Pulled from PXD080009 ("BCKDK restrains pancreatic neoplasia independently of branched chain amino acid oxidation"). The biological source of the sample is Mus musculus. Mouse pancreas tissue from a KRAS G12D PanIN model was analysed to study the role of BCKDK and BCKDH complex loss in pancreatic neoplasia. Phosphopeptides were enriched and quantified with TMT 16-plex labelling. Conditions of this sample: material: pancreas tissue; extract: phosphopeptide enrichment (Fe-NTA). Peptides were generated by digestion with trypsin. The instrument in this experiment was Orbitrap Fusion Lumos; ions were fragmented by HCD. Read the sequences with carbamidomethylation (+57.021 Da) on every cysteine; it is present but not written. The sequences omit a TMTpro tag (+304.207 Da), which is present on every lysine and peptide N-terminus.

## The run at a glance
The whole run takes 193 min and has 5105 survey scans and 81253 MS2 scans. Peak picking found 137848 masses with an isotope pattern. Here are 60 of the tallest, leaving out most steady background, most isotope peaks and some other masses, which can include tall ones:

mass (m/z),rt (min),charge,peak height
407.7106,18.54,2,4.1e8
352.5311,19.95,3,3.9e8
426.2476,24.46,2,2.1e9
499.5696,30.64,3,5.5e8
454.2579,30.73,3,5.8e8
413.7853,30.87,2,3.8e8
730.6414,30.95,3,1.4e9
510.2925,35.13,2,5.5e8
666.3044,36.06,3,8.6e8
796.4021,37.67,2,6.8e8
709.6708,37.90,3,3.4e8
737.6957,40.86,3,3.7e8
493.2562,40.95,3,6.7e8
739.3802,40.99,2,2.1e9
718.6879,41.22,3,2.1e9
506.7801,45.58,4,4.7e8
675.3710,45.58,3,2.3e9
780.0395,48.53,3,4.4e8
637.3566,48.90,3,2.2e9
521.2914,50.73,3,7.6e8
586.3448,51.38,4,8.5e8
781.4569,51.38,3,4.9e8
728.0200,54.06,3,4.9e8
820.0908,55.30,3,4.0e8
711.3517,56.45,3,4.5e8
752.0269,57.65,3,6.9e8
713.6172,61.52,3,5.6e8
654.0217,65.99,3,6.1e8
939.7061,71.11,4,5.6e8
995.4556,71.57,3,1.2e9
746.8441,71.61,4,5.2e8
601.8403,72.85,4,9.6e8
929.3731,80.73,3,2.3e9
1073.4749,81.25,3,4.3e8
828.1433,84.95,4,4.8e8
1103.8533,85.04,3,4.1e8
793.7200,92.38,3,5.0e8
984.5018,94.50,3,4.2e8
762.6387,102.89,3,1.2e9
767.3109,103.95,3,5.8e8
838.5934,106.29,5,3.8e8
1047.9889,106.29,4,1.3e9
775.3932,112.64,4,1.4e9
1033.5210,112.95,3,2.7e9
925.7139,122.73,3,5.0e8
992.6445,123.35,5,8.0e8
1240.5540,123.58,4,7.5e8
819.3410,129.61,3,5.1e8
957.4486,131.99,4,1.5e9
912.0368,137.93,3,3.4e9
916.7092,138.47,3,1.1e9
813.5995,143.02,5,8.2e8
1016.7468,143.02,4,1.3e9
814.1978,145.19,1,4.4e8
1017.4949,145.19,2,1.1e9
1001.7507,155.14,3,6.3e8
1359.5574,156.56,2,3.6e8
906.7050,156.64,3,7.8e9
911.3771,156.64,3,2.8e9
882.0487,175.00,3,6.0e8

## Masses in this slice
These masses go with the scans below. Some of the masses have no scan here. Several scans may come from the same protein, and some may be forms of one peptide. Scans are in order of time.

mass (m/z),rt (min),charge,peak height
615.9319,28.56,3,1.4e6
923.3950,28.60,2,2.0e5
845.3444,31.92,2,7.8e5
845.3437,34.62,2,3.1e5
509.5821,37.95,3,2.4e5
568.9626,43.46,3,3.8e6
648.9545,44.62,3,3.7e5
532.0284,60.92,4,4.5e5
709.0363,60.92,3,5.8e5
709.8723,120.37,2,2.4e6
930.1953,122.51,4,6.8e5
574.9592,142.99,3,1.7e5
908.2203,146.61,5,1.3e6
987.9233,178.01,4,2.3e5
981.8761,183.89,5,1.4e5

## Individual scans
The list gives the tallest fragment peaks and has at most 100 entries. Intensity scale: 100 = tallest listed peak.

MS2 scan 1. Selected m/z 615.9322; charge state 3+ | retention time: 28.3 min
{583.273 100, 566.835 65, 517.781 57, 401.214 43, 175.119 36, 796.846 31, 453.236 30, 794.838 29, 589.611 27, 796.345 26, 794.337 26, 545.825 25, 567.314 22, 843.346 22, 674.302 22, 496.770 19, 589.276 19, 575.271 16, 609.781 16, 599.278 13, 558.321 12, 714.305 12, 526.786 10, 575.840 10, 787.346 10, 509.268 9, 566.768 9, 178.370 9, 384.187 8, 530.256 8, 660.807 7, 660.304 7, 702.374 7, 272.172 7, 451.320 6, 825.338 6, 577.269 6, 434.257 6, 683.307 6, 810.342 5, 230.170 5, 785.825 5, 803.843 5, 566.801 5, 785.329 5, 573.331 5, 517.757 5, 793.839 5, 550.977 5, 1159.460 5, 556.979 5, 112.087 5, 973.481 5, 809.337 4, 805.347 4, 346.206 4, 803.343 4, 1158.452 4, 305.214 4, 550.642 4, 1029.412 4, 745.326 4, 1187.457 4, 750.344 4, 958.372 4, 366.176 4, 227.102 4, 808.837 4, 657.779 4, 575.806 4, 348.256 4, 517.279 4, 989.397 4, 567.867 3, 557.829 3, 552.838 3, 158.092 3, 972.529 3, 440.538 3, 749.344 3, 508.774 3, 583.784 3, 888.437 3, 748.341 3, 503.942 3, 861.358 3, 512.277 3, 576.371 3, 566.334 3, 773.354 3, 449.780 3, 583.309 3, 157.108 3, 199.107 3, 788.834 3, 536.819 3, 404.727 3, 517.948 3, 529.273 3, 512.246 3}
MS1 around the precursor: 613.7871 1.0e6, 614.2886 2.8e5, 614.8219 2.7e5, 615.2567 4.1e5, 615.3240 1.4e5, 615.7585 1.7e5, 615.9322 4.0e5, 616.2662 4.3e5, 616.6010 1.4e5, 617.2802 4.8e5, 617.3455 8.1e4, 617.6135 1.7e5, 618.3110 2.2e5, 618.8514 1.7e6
Call: EREADEDS[+79.9663]EPER [99%]
Fragment annotation: 112.087 (imm. R-NH3), 157.108 (y1-H2O), 158.092 (y1-NH3), 175.119 (y1), 305.214 (cleaved tag), 384.187 (y3-NH3), 401.214 (y3), 434.257 (b1), 453.236 (b5++), 512.246 (y4-H2O), 517.757 (b6++), 530.256 (y4), 573.331 (b2-NH3), 575.271 (b7++), 583.273 (prec-H3PO4+++), 599.278 (y5-H3PO4), 609.781 (b8-H3PO4++), 657.779 (y11-H3PO4++), 674.302 (b9-H3PO4++), 702.374 (b3-NH3), 714.305 (y6-H3PO4), 787.346 (b11-H3PO4++), 843.346 (y7-H3PO4), 888.437 (b5-NH3), 958.372 (y8-H3PO4), 1029.412 (y9-H3PO4), 1158.452 (y10-H3PO4), 1159.460 (y10-H3PO4 13C)

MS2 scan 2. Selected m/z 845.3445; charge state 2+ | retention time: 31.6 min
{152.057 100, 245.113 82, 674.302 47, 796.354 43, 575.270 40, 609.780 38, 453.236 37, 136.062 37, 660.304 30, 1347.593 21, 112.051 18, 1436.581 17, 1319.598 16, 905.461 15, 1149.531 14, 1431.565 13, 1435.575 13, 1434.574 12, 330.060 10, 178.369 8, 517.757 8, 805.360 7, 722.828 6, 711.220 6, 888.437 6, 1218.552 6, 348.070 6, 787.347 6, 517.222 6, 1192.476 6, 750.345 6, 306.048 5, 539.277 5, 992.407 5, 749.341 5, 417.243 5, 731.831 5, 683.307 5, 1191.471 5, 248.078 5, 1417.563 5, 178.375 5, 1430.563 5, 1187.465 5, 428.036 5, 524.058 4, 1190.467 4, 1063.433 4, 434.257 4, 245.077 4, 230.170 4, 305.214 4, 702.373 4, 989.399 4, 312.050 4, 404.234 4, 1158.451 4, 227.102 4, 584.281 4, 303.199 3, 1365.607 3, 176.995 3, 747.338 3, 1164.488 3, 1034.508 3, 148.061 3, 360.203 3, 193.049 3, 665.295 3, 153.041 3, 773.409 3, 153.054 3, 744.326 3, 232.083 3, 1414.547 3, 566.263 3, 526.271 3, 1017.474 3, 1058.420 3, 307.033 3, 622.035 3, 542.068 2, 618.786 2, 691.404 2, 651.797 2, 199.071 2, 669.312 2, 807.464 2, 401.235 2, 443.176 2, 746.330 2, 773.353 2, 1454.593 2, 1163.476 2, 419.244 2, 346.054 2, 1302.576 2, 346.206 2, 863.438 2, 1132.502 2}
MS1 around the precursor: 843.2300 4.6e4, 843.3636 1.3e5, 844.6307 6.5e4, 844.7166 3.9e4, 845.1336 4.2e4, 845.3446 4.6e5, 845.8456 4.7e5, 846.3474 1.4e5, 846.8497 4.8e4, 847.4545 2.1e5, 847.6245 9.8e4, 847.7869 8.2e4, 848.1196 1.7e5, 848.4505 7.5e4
Relative to scan 1, this peptide measures about 156.10 Da lighter. Recurring here: that scan's b1, b5++, b6++ and b7++. Moved by the same mass: scan 1's y3 to 245.113 (y2 here).
Call: EREADEDS[+79.9663]EPE [99%]
Fragment annotation: 148.061 (y1), 227.102 (y2-H2O), 245.077 (int DE), 245.113 (y2), 305.214 (cleaved tag), 434.257 (b1), 443.176 (y4-H3PO4), 453.236 (b5++), 517.757 (b6++), 566.263 (b7-H2O++), 575.270 (b7++), 609.780 (b8-H3PO4++), 674.302 (b9-H3PO4++), 691.404 (a3), 702.373 (b3-NH3), 722.828 (b10-H3PO4++), 773.409 (b4-NH3), 796.354 (prec-H3PO4++), 888.437 (b5-NH3), 905.461 (b5), 1017.474 (b6-NH3), 1034.508 (b6), 1132.502 (b7-NH3), 1149.531 (b7), 1158.451 (y10-H3PO4), 1218.552 (b8-H3PO4), 1347.593 (b9-H3PO4)

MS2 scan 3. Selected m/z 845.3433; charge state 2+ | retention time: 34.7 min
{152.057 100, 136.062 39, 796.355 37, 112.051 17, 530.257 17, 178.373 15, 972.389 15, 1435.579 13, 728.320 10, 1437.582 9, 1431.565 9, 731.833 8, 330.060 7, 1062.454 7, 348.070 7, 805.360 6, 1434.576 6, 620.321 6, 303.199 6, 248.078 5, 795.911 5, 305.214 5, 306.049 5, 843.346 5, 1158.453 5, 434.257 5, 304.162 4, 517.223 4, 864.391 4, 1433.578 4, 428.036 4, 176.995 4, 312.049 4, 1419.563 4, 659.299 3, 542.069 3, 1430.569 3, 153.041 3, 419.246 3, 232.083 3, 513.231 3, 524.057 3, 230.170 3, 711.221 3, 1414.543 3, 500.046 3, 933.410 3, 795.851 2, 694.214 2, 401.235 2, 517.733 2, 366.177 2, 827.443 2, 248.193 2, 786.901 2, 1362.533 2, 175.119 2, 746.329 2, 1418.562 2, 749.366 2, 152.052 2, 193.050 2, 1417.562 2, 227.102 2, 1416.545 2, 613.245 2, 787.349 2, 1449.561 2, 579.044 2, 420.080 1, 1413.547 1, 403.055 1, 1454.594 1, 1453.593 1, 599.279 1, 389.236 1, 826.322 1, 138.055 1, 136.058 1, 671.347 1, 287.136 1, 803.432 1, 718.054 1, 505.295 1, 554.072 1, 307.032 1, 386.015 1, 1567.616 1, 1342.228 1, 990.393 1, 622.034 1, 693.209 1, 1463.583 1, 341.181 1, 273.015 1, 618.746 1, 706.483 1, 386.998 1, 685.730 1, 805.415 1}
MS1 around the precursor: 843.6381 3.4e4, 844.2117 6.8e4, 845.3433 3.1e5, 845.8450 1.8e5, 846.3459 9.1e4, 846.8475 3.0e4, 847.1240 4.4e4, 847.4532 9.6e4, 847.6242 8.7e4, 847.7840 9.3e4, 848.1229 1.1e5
Call: EADEDS[+79.9663]EPERE [99%]
Fragment annotation: 287.136 (y2-NH3), 304.162 (y2), 305.214 (cleaved tag), 434.257 (b1), 505.295 (b2), 513.231 (y4-NH3), 530.257 (y4), 620.321 (b3), 659.299 (y5), 728.320 (y6-H3PO4), 749.366 (b4), 796.355 (prec-H3PO4++), 843.346 (y7-H3PO4), 864.391 (b5), 933.410 (b6-H3PO4), 972.389 (y8-H3PO4), 1062.454 (b7-H3PO4), 1158.453 (y10-H3PO4)

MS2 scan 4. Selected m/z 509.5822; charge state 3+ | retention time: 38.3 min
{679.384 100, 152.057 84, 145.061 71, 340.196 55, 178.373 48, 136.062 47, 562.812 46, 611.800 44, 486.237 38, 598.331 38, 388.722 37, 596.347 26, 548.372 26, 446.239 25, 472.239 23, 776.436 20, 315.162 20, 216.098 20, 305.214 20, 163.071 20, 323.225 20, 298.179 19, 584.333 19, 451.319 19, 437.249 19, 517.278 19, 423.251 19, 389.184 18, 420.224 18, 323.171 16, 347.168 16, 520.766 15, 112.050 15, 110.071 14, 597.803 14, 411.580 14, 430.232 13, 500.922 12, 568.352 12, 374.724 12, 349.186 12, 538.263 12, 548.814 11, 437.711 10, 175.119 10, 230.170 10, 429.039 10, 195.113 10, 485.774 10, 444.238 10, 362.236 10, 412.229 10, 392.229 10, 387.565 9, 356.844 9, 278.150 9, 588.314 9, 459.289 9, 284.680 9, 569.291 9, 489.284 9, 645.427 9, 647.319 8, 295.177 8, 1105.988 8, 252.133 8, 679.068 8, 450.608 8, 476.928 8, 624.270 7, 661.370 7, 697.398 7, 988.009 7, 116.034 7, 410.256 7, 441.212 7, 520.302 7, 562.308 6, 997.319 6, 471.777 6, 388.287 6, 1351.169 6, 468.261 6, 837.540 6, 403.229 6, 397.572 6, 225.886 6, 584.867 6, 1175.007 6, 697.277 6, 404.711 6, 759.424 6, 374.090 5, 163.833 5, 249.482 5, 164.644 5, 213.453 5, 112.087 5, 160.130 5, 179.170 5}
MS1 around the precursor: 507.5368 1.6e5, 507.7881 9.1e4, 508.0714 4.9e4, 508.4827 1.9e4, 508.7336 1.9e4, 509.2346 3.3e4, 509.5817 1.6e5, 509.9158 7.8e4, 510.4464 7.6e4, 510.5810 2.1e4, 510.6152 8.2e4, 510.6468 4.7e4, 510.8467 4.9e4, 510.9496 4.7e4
Call: GPHT[+79.9663]PPPPGAAGS [99%]
Fragment annotation: 110.071 (imm. H), 145.061 (y2-H2O), 163.071 (y2), 195.113 (int PP), 216.098 (y3-H2O), 252.133 (int PPG), 305.214 (cleaved tag), 323.171 (int PPGA), 340.196 (b4-H3PO4++), 349.186 (int PPPG), 362.236 (b1), 388.722 (b5-H3PO4++), 389.184 (b4++), 420.224 (int PPPGA), 437.249 (b6-H3PO4++), 437.711 (b5++), 441.212 (y6-H2O), 446.239 (int PPPPG), 459.289 (b2), 476.928 (prec-H3PO4+++), 485.774 (b7-H3PO4++), 486.237 (b6++), 517.278 (int PPPPGA), 538.263 (y7-H2O), 562.812 (b9-H3PO4++), 568.352 (a3), 596.347 (b3), 598.331 (b10-H3PO4++), 611.800 (b9++), 647.319 (b10++), 679.384 (b4-H3PO4), 776.436 (b5-H3PO4)

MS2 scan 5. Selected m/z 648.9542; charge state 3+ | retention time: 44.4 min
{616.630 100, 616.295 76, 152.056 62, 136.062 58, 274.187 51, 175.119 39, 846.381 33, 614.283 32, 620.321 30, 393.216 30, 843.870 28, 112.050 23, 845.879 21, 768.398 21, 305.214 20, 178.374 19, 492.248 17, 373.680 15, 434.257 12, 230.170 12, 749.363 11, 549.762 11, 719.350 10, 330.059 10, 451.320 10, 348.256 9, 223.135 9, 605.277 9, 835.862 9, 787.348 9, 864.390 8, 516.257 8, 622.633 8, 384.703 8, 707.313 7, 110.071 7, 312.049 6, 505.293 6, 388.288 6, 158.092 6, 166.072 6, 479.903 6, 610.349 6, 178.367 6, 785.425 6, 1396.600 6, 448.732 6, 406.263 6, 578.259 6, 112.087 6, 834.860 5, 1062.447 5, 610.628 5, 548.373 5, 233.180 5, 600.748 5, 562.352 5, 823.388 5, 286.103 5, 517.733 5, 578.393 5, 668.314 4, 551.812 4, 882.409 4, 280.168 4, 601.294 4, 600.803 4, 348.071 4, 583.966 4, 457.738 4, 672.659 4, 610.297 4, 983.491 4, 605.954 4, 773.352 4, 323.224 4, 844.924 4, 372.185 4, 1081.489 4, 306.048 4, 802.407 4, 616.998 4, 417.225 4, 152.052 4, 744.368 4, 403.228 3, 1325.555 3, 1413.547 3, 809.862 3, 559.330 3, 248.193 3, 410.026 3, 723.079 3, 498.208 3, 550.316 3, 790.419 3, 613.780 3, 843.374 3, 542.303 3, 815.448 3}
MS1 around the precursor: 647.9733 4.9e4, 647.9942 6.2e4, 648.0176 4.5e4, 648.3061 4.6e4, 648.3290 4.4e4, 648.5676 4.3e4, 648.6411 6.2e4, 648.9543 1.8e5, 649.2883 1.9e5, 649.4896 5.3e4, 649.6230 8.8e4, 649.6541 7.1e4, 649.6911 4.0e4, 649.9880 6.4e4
Relative to scan 3, the neutral mass is about 255.17 Da heavier. The peaks in common include that scan's b1, b2, b3, b4 and b5. Shifted by that mass: that scan's y2 to 559.330 (y4 here), y4 to 785.425 (y6 here).
Call: EADEDS[+79.9663]EPEREVR [99%]
Fragment annotation: 112.087 (imm. R-NH3), 158.092 (y1-NH3), 175.119 (y1), 274.187 (y2), 280.168 (y4++), 305.214 (cleaved tag), 384.703 (y6-NH3++), 393.216 (y6++), 403.228 (y3), 406.263 (a1), 434.257 (b1), 448.732 (y7-H2O++), 457.738 (y7++), 492.248 (y8-H3PO4++), 505.293 (b2), 542.303 (y4-NH3), 549.762 (y9-H3PO4++), 559.330 (y4), 614.283 (y10-H3PO4++), 616.295 (prec-H3PO4+++), 616.630 (prec-H3PO4+++ 13C), 620.321 (b3), 707.313 (y12-H3PO4++), 749.363 (b4), 768.398 (y6-NH3), 785.425 (y6), 787.348 (b11-H3PO4++), 846.381 (b5-H2O), 864.390 (b5), 983.491 (y8-H3PO4), 1062.447 (b7-H3PO4)

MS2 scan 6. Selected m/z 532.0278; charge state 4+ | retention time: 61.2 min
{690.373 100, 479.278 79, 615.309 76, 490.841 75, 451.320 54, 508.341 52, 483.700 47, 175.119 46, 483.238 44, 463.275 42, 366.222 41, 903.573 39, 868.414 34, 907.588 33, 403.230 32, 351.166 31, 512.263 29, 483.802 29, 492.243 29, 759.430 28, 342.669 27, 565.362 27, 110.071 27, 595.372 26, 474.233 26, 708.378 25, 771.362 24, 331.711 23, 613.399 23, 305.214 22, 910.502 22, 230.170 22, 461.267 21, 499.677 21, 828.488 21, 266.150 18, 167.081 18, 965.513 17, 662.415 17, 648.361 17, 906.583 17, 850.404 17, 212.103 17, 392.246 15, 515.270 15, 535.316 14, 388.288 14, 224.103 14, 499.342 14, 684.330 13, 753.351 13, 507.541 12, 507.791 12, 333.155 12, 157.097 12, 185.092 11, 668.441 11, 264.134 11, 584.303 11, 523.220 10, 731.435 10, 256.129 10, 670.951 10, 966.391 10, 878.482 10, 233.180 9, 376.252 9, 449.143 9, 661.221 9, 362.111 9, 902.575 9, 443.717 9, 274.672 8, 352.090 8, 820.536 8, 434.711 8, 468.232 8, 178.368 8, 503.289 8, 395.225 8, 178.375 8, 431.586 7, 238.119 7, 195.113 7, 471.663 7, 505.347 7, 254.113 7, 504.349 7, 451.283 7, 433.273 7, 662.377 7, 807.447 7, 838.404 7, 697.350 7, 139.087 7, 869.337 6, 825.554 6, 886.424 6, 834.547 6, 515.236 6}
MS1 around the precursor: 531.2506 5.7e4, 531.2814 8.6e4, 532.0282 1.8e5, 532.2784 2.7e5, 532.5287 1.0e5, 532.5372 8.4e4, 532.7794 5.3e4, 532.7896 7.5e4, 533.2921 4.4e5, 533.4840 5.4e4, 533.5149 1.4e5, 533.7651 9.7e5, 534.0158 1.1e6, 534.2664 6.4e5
Call: SSPNVANQPPS[+79.9663]PGGK [99%]
Fragment annotation: 212.103 (int PGG), 274.672 (y3-NH3++), 305.214 (cleaved tag), 331.711 (y4++), 362.111 (int PPS[+79.9663]), 366.222 (y5-H3PO4++), 392.246 (b1), 451.283 (a2), 451.320 (y1), 461.267 (b2-H2O), 463.275 (y7-H3PO4++), 479.278 (b2), 508.341 (y2), 512.263 (y7++), 565.362 (y3), 662.377 (a4), 662.415 (y4), 690.373 (b4), 731.435 (y5-H3PO4), 828.488 (y6-H3PO4)

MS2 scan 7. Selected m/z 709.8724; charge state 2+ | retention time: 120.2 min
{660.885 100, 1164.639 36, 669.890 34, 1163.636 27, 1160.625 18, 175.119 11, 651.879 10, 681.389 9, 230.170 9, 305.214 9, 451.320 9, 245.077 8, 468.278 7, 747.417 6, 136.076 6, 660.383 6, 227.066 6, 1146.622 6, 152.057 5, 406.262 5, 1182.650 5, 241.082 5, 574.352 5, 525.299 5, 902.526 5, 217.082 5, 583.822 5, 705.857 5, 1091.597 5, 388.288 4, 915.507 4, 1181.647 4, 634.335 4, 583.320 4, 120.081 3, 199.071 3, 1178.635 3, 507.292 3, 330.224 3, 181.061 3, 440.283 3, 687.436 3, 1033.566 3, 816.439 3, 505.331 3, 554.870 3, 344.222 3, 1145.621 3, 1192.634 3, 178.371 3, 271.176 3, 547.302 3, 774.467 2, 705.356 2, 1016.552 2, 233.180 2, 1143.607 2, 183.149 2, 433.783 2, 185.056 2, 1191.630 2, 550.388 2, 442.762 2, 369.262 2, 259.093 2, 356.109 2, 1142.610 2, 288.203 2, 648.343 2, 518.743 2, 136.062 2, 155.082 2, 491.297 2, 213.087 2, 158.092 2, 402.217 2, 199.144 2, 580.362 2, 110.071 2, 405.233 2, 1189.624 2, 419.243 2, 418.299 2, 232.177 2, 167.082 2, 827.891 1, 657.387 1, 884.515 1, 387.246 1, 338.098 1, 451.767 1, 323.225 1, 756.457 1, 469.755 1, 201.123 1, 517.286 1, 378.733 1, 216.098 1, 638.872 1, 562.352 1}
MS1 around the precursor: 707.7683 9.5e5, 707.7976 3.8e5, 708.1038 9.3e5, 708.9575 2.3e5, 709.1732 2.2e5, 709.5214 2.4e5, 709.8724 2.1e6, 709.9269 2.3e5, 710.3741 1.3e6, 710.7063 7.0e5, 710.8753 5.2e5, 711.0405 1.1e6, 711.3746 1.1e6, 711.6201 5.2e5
Call: TVS[+79.9663]LSQMLR [99%]
Fragment annotation: 158.092 (y1-NH3), 175.119 (y1), 271.176 (y2-NH3), 288.203 (y2), 305.214 (cleaved tag), 402.217 (y3-NH3), 406.262 (b1), 419.243 (y3), 505.331 (b2), 547.302 (y4), 574.352 (b3-H3PO4), 634.335 (y5), 660.885 (prec-H3PO4++), 687.436 (b4-H3PO4), 747.417 (y6), 774.467 (b5-H3PO4), 816.439 (y7-H3PO4), 902.526 (b6-H3PO4), 915.507 (y8-H3PO4), 1033.566 (b7-H3PO4)

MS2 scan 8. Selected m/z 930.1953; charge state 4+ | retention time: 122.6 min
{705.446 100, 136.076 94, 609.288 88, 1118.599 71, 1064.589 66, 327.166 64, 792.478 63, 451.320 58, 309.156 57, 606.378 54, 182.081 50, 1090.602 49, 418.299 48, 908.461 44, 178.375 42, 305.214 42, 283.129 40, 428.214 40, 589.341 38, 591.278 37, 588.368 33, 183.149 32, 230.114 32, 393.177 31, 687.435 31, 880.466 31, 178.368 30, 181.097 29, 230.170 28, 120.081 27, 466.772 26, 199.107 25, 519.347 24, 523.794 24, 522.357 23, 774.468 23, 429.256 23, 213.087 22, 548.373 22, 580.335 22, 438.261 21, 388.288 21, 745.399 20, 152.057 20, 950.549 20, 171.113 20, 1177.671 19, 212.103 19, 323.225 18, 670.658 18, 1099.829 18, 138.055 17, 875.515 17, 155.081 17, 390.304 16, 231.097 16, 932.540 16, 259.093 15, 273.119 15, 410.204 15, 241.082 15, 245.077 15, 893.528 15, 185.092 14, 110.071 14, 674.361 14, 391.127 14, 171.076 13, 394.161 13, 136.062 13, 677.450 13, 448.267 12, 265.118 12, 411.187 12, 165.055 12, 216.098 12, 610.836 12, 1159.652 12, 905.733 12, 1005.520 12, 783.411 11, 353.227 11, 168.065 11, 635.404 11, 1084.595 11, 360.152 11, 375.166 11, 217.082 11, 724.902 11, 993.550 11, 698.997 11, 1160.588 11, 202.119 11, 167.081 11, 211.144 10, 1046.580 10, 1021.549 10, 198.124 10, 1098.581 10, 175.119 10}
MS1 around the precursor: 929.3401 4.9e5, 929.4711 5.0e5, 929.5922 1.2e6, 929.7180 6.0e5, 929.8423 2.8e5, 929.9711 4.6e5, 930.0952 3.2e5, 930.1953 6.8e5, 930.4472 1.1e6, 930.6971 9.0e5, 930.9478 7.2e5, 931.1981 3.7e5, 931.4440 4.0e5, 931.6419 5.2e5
Call: ITSVSTGNLCTEEQS[+79.9663]PPPRPEAYPIPTQTY [80%] or ITSVSTGNLCT[+79.9663]EEQSPPPRPEAYPIPTQTY [10%]
Fragment annotation for the first candidate: 136.076 (imm. Y), 182.081 (y1), 265.118 (y2-H2O), 273.119 (int TGN), 283.129 (y2), 305.214 (cleaved tag), 309.156 (int PTQ-H2O), 327.166 (int PTQ), 360.152 (int STGN), 390.304 (a1), 391.127 (int CTE), 393.177 (y3-H2O), 394.161 (y3-NH3), 411.187 (y3), 418.299 (b1), 428.214 (int PTQT), 448.267 (int PPPR), 519.347 (b2), 588.368 (b3-H2O), 591.278 (y5-H2O), 606.378 (b3), 609.288 (y5), 674.361 (int PPPRPE), 677.450 (a4), 687.435 (b4-H2O), 705.446 (b4), 774.468 (b5-H2O), 792.478 (b5), 875.515 (b6-H2O), 893.528 (b6), 932.540 (b7-H2O), 950.549 (b7), 1046.580 (b8-H2O), 1064.589 (b8), 1177.671 (b9)

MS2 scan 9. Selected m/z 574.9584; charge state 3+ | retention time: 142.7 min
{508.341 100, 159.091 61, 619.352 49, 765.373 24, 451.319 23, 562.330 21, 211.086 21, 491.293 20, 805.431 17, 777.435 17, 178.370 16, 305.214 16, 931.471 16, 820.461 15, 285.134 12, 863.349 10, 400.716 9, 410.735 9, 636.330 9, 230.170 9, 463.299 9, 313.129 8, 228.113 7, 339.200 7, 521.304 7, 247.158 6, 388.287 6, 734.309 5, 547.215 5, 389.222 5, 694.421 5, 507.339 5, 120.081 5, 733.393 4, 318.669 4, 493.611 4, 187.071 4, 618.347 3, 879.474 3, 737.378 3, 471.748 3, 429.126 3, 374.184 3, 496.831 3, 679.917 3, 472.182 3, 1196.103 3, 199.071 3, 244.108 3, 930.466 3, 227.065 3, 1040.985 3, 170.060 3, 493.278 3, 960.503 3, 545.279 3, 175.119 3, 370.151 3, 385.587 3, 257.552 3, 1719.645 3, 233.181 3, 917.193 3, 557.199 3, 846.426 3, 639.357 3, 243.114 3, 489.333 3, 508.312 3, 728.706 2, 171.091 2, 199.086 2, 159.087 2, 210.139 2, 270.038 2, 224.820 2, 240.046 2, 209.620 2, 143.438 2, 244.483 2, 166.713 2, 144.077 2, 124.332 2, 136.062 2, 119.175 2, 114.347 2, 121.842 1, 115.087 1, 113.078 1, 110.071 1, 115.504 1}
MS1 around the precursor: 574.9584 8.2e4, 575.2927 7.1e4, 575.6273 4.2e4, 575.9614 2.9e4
Call: WAGWGS[+79.9663]WGK [99%]
Fragment annotation: 159.091 (imm. W), 244.108 (int GW), 305.214 (cleaved tag), 339.200 (y3-NH3++), 410.735 (y5-H3PO4++), 451.319 (y1), 463.299 (a1), 491.293 (b1), 508.341 (y2), 562.330 (b2), 619.352 (b3), 694.421 (y3), 777.435 (a4), 805.431 (b4), 820.461 (y5-H3PO4), 931.471 (b6-H3PO4)

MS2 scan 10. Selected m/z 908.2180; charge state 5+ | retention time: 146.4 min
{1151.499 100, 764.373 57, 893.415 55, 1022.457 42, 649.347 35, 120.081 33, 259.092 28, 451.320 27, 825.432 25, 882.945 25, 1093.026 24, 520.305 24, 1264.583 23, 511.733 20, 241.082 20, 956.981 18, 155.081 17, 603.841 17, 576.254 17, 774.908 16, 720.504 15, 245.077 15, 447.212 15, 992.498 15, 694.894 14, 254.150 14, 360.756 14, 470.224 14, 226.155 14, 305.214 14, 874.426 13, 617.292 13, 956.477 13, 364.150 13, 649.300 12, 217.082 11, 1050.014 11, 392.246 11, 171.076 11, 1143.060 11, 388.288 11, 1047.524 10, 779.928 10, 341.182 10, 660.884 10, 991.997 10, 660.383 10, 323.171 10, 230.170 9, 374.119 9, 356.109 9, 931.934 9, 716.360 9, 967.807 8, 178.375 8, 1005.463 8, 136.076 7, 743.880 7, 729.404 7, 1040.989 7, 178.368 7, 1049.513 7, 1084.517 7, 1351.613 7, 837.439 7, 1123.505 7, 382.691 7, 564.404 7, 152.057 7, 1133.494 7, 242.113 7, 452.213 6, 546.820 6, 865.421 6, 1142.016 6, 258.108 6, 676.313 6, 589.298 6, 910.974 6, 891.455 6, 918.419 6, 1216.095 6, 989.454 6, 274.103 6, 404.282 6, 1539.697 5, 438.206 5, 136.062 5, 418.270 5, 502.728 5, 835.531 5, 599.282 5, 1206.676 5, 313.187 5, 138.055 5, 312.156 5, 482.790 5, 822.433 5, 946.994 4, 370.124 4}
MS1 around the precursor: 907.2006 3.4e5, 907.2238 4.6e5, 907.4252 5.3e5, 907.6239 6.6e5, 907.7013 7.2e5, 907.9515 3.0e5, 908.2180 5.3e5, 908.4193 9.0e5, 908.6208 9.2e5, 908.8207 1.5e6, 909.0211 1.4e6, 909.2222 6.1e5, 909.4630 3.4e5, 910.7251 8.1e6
Call: SQEDEEEISTSPGVSEFVSDAFDTCS[+79.9663]LNQEDLRK [99%]
Fragment annotation: 120.081 (imm. F), 155.081 (int PG), 217.082 (int SE), 241.082 (int EE-H2O), 242.113 (int SPG), 245.077 (int ED), 254.150 (int PGV), 258.108 (int QE), 259.092 (int EE), 274.103 (int SDA), 305.214 (cleaved tag), 341.182 (int SPGV), 356.109 (int EDE-H2O), 360.756 (y3++), 364.150 (int SEF), 374.119 (int EDE), 392.246 (b1), 418.270 (y4++), 451.320 (y1), 470.224 (int PGVSE), 482.790 (y5++), 520.305 (b2), 546.820 (y6++), 603.841 (y7++), 617.292 (int PGVSEF), 649.347 (b3), 660.383 (y8++), 660.884 (y8++ 13C), 694.894 (y9-H3PO4++), 720.504 (y3), 743.880 (y9++), 764.373 (b4), 774.908 (y10-H3PO4++), 825.432 (y11-H3PO4++), 835.531 (y4), 865.421 (y11-H2O++), 874.426 (y11++), 882.945 (y12-H3PO4++), 893.415 (b5), 931.934 (y12++), 956.477 (y13-H3PO4++), 956.981 (y13-H3PO4++ 13C), 991.997 (y14-H3PO4++), 992.498 (y14-H3PO4++ 13C), 1005.463 (y13++), 1022.457 (b6), 1040.989 (y14++), 1049.513 (y15-H3PO4++), 1050.014 (y15-H3PO4++ 13C), 1093.026 (y16-H3PO4++), 1123.505 (a7), 1133.494 (b7-H2O), 1142.016 (y16++), 1151.499 (b7), 1206.676 (y7), 1216.095 (y18-H3PO4++), 1264.583 (b8), 1351.613 (b9), 1539.697 (b11)

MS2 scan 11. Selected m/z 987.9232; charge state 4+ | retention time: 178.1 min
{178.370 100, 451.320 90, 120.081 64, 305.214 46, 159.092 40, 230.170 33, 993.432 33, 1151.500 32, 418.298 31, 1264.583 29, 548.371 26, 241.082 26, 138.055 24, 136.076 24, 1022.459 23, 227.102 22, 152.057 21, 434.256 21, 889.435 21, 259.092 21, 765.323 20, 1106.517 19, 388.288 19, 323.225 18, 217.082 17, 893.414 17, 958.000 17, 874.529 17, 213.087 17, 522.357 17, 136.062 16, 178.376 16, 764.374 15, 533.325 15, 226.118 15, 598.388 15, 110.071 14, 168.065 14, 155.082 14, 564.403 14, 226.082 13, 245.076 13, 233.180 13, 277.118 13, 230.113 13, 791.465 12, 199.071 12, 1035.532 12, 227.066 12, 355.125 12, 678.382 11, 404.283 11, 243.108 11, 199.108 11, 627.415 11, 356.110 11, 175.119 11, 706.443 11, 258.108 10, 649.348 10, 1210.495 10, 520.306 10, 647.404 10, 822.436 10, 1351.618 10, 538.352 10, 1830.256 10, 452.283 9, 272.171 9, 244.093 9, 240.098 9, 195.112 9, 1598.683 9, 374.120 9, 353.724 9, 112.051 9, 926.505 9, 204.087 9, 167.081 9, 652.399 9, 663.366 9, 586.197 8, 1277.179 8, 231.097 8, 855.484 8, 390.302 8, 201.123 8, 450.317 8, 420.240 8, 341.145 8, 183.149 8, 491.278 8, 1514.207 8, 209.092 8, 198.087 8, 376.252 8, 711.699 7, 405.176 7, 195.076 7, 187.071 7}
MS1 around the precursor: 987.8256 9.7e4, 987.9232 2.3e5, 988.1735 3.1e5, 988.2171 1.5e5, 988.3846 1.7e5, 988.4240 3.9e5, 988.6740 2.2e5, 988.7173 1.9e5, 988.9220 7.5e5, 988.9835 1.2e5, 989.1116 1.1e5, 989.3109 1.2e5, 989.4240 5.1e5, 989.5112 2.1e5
Call: SQEDEEEISTS[+79.9663]PGVSEFVSDAFDTCSLNQEDL [45%] or SQEDEEEISTSPGVSEFVSDAFDTCS[+79.9663]LNQEDL [15%] or SQEDEEEISTSPGVSEFVS[+79.9663]DAFDTCSLNQEDL [10%] or SQEDEEEISTSPGVS[+79.9663]EFVSDAFDTCSLNQEDL [10%] or none of these [20%]
Fragment annotation for the first candidate: 120.081 (imm. F), 305.214 (cleaved tag), 520.306 (b2), 649.348 (b3), 764.374 (b4), 893.414 (b5), 1022.459 (b6), 1151.500 (b7), 1264.583 (b8), 1351.618 (b9)

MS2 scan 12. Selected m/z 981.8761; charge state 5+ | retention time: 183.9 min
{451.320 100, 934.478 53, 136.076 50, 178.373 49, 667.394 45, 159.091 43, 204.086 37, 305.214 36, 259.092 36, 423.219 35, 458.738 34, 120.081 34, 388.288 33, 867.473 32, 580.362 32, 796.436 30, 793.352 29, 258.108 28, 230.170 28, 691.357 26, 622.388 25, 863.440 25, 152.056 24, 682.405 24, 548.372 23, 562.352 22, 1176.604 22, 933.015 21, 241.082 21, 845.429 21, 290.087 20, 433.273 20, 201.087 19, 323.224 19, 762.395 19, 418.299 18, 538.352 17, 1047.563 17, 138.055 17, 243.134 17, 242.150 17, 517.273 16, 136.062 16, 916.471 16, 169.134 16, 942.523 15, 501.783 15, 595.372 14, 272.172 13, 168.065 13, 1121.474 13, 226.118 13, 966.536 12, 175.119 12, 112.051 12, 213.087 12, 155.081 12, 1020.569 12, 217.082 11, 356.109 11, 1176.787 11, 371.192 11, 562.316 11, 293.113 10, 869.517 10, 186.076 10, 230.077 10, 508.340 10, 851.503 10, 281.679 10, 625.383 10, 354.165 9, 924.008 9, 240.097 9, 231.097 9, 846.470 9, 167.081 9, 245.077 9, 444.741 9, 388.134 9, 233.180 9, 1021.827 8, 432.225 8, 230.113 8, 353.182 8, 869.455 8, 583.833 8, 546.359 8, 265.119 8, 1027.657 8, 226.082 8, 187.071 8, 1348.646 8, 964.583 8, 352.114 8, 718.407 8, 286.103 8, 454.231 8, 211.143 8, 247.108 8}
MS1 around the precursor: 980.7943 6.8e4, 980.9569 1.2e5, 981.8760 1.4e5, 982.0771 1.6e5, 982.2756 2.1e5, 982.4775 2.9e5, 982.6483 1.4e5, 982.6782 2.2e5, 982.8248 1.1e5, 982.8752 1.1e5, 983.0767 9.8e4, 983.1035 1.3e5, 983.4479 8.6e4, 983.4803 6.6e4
Call: QEEATALEEDS[+79.9663]TDWEKELQQELQEYEVVAESEK [45%] or QEEATALEEDSTDWEKELQQELQEY[+79.9663]EVVAESEK [25%] or QEEATALEEDST[+79.9663]DWEKELQQELQEYEVVAESEK [15%]
Fragment annotation for the first candidate: 136.076 (imm. Y), 159.091 (imm. W), 281.679 (y2-H2O++), 305.214 (cleaved tag), 353.182 (int ELQ-H2O), 371.192 (int ELQ), 433.273 (b1), 451.320 (y1), 562.316 (b2), 562.352 (y2-H2O), 580.362 (y2), 667.394 (y3), 691.357 (b3), 762.395 (b4), 796.436 (y4), 845.429 (b5-H2O), 863.440 (b5), 867.473 (y5), 916.471 (b6-H2O), 934.478 (b6), 966.536 (y6), 1047.563 (b7), 1176.604 (b8)

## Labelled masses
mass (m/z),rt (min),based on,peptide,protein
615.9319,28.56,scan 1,EREADEDS[+79.9663]EPER,Usp39
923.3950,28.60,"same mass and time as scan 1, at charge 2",EREADEDS[+79.9663]EPER,Usp39
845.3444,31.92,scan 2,EREADEDS[+79.9663]EPE,Usp39
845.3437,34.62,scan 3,EADEDS[+79.9663]EPERE,Usp39
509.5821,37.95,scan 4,GPHT[+79.9663]PPPPGAAGS,Fam114a1
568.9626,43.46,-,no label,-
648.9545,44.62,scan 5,EADEDS[+79.9663]EPEREVR,Usp39
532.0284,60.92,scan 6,SSPNVANQPPS[+79.9663]PGGK,Afdn
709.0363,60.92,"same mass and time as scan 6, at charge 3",SSPNVANQPPS[+79.9663]PGGK,Afdn
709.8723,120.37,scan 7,TVS[+79.9663]LSQMLR,Fam114a1
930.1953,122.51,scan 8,ITSVSTGNLCTEEQS[+79.9663]PPPRPEAYPIPTQTY (site uncertain),Afdn
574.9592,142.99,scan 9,WAGWGS[+79.9663]WGK,Fam114a1
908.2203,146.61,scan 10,SQEDEEEISTSPGVSEFVSDAFDTCS[+79.9663]LNQEDLRK,Syap1
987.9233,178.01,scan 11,SQEDEEEISTS[+79.9663]PGVSEFVSDAFDTCSLNQEDL (only a guess),"Syap1, if the peptide is right"
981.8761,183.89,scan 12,QEEATALEEDS[+79.9663]TDWEKELQQELQEYEVVAESEK (site uncertain),Syap1

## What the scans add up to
- Scans 1, 2, 3 and 5: 4 peptides of Ubiquitin carboxyl-terminal hydrolase 39 (Usp39, Q3TIX9). These scans cover residues 74-88 of its 564 residues.
- Scans 4, 7 and 9: 3 peptides of Protein Noxp20 (Fam114a1, Q9D281). These scans cover residues 127-135, 194-206 and 260-268 of its 569 residues.
- Scans 6 and 8: 2 peptides of Afadin (Afdn, Q9QZQ1). These scans cover residues 1172-1186 and 1197-1226 of its 1820 residues.
- Scans 10 and 12: 2 peptides of Synapse-associated protein 1 (Syap1, Q9D5V6). These scans cover residues 273-306 and 317-349 of its 365 residues. Scan 11 may belong here too.